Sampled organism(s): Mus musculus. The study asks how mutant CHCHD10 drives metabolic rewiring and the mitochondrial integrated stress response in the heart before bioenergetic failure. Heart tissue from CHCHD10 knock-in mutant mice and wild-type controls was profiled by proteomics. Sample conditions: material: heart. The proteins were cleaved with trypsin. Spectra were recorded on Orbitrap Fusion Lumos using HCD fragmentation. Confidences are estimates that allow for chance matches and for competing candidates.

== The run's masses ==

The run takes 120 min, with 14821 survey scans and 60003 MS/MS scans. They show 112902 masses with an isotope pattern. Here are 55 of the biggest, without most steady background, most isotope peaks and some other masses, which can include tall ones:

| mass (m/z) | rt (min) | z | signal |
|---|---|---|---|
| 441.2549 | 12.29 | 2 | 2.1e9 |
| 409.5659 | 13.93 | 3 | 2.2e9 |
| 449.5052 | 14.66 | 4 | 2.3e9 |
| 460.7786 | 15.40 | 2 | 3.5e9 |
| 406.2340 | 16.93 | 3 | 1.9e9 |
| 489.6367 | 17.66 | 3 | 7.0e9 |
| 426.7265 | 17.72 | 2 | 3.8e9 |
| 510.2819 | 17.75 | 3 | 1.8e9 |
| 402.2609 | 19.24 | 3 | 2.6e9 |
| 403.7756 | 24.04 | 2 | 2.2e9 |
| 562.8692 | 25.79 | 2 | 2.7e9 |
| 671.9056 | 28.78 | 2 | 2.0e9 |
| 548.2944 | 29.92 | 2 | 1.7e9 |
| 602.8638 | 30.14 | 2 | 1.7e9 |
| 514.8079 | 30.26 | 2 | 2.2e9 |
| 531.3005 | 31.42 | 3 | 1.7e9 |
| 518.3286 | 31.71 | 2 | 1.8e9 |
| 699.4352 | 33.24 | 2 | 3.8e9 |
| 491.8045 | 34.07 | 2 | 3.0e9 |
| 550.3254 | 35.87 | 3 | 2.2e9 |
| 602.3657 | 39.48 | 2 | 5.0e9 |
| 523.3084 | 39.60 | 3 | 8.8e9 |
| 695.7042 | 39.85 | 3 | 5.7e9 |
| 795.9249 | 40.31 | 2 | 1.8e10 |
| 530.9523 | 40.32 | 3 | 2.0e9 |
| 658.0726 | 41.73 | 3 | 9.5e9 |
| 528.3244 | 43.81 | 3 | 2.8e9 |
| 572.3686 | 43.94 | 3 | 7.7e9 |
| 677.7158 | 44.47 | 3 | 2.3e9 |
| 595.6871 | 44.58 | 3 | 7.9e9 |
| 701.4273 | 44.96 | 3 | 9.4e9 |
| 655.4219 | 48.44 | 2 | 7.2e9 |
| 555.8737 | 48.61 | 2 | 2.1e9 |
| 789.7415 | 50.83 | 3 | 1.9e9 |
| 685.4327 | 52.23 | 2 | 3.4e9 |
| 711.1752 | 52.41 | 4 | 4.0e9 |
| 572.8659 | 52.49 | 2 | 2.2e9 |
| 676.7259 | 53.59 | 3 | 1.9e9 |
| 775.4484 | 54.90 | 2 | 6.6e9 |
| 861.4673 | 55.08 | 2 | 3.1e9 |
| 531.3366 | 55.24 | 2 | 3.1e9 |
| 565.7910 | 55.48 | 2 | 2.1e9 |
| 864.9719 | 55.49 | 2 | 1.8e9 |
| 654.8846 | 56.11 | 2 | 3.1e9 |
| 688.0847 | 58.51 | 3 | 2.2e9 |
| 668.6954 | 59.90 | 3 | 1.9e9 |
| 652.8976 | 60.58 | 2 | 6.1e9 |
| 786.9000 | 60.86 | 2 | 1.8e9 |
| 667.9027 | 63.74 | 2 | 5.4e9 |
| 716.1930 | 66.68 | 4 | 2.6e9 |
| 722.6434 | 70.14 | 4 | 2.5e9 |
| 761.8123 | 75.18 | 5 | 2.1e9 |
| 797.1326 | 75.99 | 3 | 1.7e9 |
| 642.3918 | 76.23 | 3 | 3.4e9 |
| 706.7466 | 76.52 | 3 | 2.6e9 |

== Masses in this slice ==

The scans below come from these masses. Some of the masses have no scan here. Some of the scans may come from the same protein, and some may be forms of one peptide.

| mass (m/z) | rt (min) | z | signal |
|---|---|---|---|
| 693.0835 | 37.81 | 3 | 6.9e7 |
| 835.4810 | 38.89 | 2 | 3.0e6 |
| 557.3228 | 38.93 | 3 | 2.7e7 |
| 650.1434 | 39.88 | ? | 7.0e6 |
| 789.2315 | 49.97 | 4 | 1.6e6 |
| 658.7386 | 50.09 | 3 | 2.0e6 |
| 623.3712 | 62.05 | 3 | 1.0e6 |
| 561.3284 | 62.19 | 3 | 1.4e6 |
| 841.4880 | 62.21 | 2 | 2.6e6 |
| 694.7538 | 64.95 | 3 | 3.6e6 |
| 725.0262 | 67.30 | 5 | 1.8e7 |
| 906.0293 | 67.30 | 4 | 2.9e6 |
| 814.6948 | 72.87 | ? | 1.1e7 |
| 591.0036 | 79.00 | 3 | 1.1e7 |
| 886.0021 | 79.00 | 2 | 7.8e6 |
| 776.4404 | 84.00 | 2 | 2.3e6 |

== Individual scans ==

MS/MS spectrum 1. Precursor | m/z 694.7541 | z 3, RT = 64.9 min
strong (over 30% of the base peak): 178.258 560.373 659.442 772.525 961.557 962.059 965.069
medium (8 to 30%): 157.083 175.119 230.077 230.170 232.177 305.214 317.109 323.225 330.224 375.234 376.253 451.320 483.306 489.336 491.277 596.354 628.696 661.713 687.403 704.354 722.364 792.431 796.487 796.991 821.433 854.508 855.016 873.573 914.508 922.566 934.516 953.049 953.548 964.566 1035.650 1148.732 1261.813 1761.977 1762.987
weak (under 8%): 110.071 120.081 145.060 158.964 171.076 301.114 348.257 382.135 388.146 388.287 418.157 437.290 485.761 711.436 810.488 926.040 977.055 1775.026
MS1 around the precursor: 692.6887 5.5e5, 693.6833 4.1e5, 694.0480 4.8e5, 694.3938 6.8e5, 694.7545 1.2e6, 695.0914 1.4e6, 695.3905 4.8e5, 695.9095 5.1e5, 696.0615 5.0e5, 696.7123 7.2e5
Proposed peptide: [TMTpro]-ADGSSVLIIK[TMTpro]DVTR
Estimated confidence: 0.99
Protein: Titin (Ttn, A2ASS6)
Ions assigned:
- 175.119: y1
- 305.214: intact tag
- 348.257: a1
- 375.234: y3
- 376.253: b1
- 491.277: b2
- 704.354: b5-H2O
- 722.364: b5
- 796.487: y12++
- 796.991: b10++
- 821.433: b6
- 854.508: b11++
- 855.016: b11++ isotope
- 922.566: y5
- 934.516: b7
- 1035.650: y6
- 1148.732: y7
- 1261.813: y8

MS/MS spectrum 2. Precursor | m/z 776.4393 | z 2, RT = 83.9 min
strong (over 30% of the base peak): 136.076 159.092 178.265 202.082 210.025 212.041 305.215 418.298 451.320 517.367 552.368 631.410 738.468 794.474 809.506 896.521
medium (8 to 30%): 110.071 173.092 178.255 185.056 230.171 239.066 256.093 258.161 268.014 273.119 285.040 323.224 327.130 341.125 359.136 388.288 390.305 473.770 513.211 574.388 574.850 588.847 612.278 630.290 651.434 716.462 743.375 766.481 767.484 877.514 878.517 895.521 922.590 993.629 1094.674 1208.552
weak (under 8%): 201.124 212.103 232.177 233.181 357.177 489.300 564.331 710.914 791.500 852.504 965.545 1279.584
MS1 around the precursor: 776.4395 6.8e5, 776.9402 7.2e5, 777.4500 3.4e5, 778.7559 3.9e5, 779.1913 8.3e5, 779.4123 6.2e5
Proposed peptide: GDWVTALASVTK[TMTpro]
Estimated confidence: 0.99
Protein: Titin (Ttn, A2ASS6)
Ions assigned:
- 159.092: Imm-W
- 305.215: intact tag
- 341.125: b3-H2O
- 359.136: b3
- 451.320: y1
- 552.368: y2
- 612.278: b6-H2O
- 630.290: b6
- 651.434: y3
- 738.468: y4
- 743.375: b7
- 791.500: y5-H2O
- 809.506: y5
- 922.590: y6
- 993.629: y7
- 1094.674: y8

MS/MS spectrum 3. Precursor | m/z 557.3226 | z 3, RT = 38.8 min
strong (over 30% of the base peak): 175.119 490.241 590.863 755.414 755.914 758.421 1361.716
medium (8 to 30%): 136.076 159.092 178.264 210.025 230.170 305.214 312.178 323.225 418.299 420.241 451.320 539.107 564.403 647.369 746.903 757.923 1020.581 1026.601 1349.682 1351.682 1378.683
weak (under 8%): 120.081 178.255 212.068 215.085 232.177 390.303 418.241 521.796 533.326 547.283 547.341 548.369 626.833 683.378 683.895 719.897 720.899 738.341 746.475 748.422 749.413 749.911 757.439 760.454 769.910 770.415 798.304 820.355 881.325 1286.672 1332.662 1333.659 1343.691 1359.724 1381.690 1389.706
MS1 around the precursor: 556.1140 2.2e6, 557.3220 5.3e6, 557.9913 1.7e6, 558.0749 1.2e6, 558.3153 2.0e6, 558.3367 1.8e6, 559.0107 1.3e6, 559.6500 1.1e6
Proposed peptide: [TMTpro]-LK[TMTpro]GSADWER
Estimated confidence: 0.99
Protein: Titin (Ttn, A2ASS6)
Ions assigned:
- 159.092: Imm-W
- 175.119: y1
- 305.214: intact tag
- 390.303: a1
- 418.299: b1
- 490.241: y3
- 590.863: b6++
- 626.833: y8++
- 748.422: b8++
- 820.355: y7

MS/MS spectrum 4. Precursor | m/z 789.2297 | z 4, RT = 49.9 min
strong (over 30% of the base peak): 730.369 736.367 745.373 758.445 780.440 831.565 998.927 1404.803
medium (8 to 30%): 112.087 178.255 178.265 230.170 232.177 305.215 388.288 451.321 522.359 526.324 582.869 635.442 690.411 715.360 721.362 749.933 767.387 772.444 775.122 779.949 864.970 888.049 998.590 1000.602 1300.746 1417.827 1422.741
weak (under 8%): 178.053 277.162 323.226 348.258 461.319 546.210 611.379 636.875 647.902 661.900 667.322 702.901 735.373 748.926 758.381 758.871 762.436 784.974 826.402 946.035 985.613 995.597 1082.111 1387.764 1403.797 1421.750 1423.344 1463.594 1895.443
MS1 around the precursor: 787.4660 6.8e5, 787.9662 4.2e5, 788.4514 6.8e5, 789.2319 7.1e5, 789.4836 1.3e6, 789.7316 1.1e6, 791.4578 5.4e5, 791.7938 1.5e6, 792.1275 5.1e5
Proposed peptide: [TMTpro]-AENK[TMTpro]IGTGPPTESK[TMTpro]PVIAK[TMTpro]
Estimated confidence: 0.99
Protein: Titin (Ttn, A2ASS6)
Ions assigned:
- 305.215: intact tag
- 348.258: a1
- 451.321: y1
- 522.359: y2
- 526.324: b4++
- 582.869: b5++
- 611.379: b6++
- 635.442: y3
- 661.900: b7++
- 690.411: b8++
- 775.122: b14+++
- 784.974: p-NH3++++
- 831.565: y5
- 888.049: y11++
- 946.035: b13++
- 995.597: y14++

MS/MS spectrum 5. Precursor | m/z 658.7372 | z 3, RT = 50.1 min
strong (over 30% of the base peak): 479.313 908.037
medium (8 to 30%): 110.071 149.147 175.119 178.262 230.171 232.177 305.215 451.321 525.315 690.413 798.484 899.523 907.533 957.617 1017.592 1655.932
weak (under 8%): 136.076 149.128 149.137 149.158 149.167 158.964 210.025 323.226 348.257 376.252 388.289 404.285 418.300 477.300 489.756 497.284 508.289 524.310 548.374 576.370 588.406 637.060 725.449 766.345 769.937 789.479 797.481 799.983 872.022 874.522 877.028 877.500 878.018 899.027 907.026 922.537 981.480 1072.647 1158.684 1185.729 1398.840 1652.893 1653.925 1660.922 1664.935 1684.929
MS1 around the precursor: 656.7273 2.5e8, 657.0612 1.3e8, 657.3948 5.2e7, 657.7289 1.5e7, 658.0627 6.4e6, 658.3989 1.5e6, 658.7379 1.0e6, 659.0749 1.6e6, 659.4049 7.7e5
Proposed peptide: [TMTpro]-ATVNVLDK[TMTpro]PGPVR
Estimated confidence: 0.99
Protein: Titin (Ttn, A2ASS6)
Ions assigned:
- 175.119: y1
- 305.215: intact tag
- 348.257: a1
- 376.252: b1
- 477.300: b2
- 479.313: y6++
- 508.289: y5-NH3
- 525.315: y5
- 548.374: a3
- 576.370: b3
- 690.413: b4
- 725.449: b8++
- 789.479: b5
- 799.983: y12++
- 957.617: y6
- 1017.592: b7
- 1072.647: y7
- 1185.729: y8
- 1398.840: y10

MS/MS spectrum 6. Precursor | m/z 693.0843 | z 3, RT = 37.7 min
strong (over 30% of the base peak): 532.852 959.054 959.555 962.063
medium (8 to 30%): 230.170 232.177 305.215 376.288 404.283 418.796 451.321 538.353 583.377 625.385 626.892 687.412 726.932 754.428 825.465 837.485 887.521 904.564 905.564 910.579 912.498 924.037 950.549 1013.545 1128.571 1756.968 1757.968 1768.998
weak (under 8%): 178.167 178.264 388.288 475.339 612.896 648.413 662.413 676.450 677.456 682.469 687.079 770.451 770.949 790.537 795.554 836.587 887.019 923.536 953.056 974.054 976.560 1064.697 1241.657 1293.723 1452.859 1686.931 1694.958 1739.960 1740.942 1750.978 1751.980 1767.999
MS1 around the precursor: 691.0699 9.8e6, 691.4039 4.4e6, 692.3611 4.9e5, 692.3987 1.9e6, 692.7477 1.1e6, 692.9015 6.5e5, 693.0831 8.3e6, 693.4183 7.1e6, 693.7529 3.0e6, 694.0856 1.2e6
Proposed peptide: [TMTpro]-VK[TMTpro]IDTSAESSK[TMTpro]
Estimated confidence: 0.99
Protein: Titin (Ttn, A2ASS6)
Ions assigned:
- 305.215: intact tag
- 376.288: a1
- 404.283: b1
- 418.796: b2++
- 451.321: y1
- 475.339: b3++
- 532.852: b4++
- 538.353: y2
- 583.377: b5++
- 625.385: y3
- 626.892: b6++
- 662.413: b7++
- 687.079: p-H2O+++
- 687.412: p-NH3+++
- 726.932: b8++
- 754.428: y4
- 770.451: b9++
- 770.949: b9++ isotope
- 825.465: y5
- 836.587: b2
- 837.485: y10++
- 912.498: y6
- 1013.545: y7
- 1064.697: b4
- 1128.571: y8
- 1241.657: y9
- 1452.859: b8

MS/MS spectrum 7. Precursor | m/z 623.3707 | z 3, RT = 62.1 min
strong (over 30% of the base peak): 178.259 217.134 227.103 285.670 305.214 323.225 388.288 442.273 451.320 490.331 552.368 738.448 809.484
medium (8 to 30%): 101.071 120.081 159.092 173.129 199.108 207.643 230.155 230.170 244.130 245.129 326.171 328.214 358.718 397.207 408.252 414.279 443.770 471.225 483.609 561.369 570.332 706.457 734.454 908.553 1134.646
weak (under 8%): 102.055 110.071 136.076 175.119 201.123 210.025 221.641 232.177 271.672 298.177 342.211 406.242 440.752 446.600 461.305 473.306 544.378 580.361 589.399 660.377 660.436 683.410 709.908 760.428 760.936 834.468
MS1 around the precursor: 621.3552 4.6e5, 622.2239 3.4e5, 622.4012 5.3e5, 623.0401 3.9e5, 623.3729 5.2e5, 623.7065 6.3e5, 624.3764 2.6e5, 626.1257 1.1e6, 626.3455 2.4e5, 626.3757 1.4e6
Proposed peptide: GK[TMTpro]PFPEVAWTK[TMTpro]
Estimated confidence: 0.99
Protein: Titin (Ttn, A2ASS6)
Ions assigned:
- 102.055: Imm-E
- 120.081: Imm-F
- 159.092: Imm-W
- 305.214: intact tag
- 326.171: internal PEV
- 397.207: internal PEVA
- 451.320: y1
- 471.225: internal PFPE
- 473.306: b2-NH3
- 490.331: b2
- 552.368: y2
- 706.457: a4
- 734.454: b4
- 738.448: y3
- 809.484: y4
- 908.553: y5
- 1134.646: y7

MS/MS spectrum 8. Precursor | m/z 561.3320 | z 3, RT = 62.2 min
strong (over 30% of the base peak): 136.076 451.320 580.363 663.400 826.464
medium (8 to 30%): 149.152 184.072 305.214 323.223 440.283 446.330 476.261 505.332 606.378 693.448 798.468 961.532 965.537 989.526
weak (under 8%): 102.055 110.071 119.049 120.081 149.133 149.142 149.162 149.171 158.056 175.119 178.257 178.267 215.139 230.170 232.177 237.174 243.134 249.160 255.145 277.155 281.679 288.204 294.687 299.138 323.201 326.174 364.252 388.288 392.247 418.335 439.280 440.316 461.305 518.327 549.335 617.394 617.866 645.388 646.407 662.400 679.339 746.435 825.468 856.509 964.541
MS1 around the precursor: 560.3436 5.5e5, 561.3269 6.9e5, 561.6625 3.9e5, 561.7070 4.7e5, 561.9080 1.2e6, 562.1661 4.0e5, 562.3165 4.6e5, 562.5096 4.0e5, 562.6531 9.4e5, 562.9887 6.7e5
Proposed peptide: [TMTpro]-SITGYYLEK[TMTpro]
Estimated confidence: 0.90
Protein: Titin (Ttn, A2ASS6)
Ions assigned:
- 102.055: Imm-E
- 136.076: Imm-Y
- 215.139: internal IT
- 243.134: internal LE
- 249.160: internal YL-CO
- 277.155: internal YL
- 281.679: y2-H2O++
- 305.214: intact tag
- 364.252: a1
- 392.247: b1
- 451.320: y1
- 505.332: b2
- 580.363: y2
- 606.378: b3
- 645.388: b4-H2O
- 663.400: b4
- 693.448: y3
- 798.468: a5
- 826.464: b5
- 856.509: y4
- 961.532: a6
- 989.526: b6

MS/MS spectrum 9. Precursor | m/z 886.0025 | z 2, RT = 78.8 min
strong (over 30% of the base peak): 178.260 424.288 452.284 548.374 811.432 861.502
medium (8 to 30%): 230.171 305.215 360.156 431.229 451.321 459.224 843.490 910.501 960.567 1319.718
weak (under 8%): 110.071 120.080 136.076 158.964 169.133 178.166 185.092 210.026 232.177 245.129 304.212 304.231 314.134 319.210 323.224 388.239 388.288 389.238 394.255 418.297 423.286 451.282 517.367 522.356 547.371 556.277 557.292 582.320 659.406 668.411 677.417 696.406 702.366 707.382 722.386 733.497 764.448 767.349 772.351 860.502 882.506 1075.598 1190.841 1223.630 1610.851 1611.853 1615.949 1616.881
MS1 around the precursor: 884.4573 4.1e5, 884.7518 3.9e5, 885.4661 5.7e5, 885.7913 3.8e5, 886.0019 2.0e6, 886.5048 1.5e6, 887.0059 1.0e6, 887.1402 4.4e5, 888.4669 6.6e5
Proposed peptide: [TMTpro]-FPFDVPSEPK[TMTpro]
Estimated confidence: 0.99
Protein: Titin (Ttn, A2ASS6)
Ions assigned:
- 120.080: Imm-F
- 185.092: internal PS
- 245.129: internal PF
- 305.215: intact tag
- 314.134: internal PSE
- 360.156: internal PFD
- 424.288: a1
- 451.321: y1
- 452.284: b1
- 459.224: internal PFDV
- 548.374: y2
- 556.277: internal PFDVP
- 659.406: y3-H2O
- 668.411: a3
- 677.417: y3
- 696.406: b3
- 764.448: y4
- 811.432: b4
- 843.490: y5-H2O
- 861.502: y5
- 882.506: a5
- 910.501: b5
- 960.567: y6
- 1075.598: y7
- 1223.630: b8
- 1319.718: y9

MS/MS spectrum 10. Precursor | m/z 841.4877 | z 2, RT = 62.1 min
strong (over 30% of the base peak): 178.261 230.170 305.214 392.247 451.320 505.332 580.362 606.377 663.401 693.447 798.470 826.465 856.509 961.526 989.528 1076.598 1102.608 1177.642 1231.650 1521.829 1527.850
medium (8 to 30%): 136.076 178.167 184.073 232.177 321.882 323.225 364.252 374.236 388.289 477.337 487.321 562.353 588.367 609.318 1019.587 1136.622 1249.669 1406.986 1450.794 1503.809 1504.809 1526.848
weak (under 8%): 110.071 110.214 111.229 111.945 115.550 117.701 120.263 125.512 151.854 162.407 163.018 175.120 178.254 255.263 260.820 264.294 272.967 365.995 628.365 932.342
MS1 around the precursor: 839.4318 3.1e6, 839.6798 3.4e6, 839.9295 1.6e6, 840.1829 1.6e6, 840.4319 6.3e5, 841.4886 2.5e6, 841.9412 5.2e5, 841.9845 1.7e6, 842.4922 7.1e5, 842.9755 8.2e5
Same neutral mass as scan 8, in a different charge state and at about the same time. Recurring here: that scan's b3, b4, b5, b6, y1, y2, y3 and y4.
Proposed peptide: [TMTpro]-SITGYYLEK[TMTpro]
Estimated confidence: 0.99
Protein: Titin (Ttn, A2ASS6)
Ions assigned:
- 136.076: Imm-Y
- 305.214: intact tag
- 364.252: a1
- 392.247: b1
- 451.320: y1
- 477.337: a2
- 487.321: b2-H2O
- 505.332: b2
- 562.353: y2-H2O
- 580.362: y2
- 588.367: b3-H2O
- 606.377: b3
- 663.401: b4
- 693.447: y3
- 798.470: a5
- 826.465: b5
- 856.509: y4
- 961.526: a6
- 989.528: b6
- 1019.587: y5
- 1076.598: y6
- 1102.608: b7
- 1177.642: y7
- 1231.650: b8

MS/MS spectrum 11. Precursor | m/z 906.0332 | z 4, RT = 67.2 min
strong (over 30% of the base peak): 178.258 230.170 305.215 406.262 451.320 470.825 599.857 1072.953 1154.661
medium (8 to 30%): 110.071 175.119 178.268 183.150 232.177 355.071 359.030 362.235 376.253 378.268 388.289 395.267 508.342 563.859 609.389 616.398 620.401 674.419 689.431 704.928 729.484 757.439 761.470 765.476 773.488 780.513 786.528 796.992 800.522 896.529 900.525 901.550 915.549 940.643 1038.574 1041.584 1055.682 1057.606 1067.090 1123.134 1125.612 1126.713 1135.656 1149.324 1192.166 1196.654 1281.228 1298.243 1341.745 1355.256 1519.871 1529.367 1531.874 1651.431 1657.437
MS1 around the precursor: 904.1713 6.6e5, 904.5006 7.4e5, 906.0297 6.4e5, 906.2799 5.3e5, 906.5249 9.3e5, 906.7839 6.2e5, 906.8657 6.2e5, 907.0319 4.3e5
Proposed peptide: [TMTpro]-TPILAINPIDRPGEPENLHIADK[TMTpro]GK[TMTpro]
Estimated confidence: 0.99
Protein: Titin (Ttn, A2ASS6)
Ions assigned:
- 110.071: Imm-H
- 305.215: intact tag
- 378.268: a1
- 395.267: internal PILA
- 406.262: b1
- 451.320: y1
- 470.825: y3++
- 508.342: y2
- 563.859: y5++
- 616.398: b3
- 620.401: y6++
- 729.484: b4
- 800.522: b5
- 896.529: b14++
- 915.549: y11++
- 940.643: y3
- 1055.682: y4
- 1057.606: b24+++
- 1123.134: b18++
- 1126.713: y5

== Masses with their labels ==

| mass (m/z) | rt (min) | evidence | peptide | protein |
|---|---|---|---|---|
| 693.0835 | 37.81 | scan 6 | [TMTpro]-VK[TMTpro]IDTSAESSK[TMTpro] | Ttn |
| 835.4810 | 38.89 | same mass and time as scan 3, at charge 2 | [TMTpro]-LK[TMTpro]GSADWER | Ttn |
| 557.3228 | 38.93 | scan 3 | [TMTpro]-LK[TMTpro]GSADWER | Ttn |
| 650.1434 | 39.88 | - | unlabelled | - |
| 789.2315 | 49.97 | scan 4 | [TMTpro]-AENK[TMTpro]IGTGPPTESK[TMTpro]PVIAK[TMTpro] | Ttn |
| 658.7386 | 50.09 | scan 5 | [TMTpro]-ATVNVLDK[TMTpro]PGPVR | Ttn |
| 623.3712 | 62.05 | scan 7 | GK[TMTpro]PFPEVAWTK[TMTpro] | Ttn |
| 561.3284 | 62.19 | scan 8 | [TMTpro]-SITGYYLEK[TMTpro] | Ttn |
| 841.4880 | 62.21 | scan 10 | [TMTpro]-SITGYYLEK[TMTpro] | Ttn |
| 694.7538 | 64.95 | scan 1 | [TMTpro]-ADGSSVLIIK[TMTpro]DVTR | Ttn |
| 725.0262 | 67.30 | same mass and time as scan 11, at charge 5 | [TMTpro]-TPILAINPIDRPGEPENLHIADK[TMTpro]GK[TMTpro] | Ttn |
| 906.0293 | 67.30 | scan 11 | [TMTpro]-TPILAINPIDRPGEPENLHIADK[TMTpro]GK[TMTpro] | Ttn |
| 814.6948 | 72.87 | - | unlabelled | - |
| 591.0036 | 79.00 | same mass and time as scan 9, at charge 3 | [TMTpro]-FPFDVPSEPK[TMTpro] | Ttn |
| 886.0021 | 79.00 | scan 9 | [TMTpro]-FPFDVPSEPK[TMTpro] | Ttn |
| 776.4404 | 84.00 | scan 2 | GDWVTALASVTK[TMTpro] | Ttn |

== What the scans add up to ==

- Scans 1, 2, 3, 4, 5, 6, 7, 8, 9, 10 and 11: 10 peptides of Titin (Ttn, A2ASS6). These scans cover residues 19879-19903, 19930-19938, 20016-20026, 20039-20049, 20078-20090, 20161-20179, 20215-20223, 20739-20752, 20826-20837 and 20876-20885 of its 35213 residues.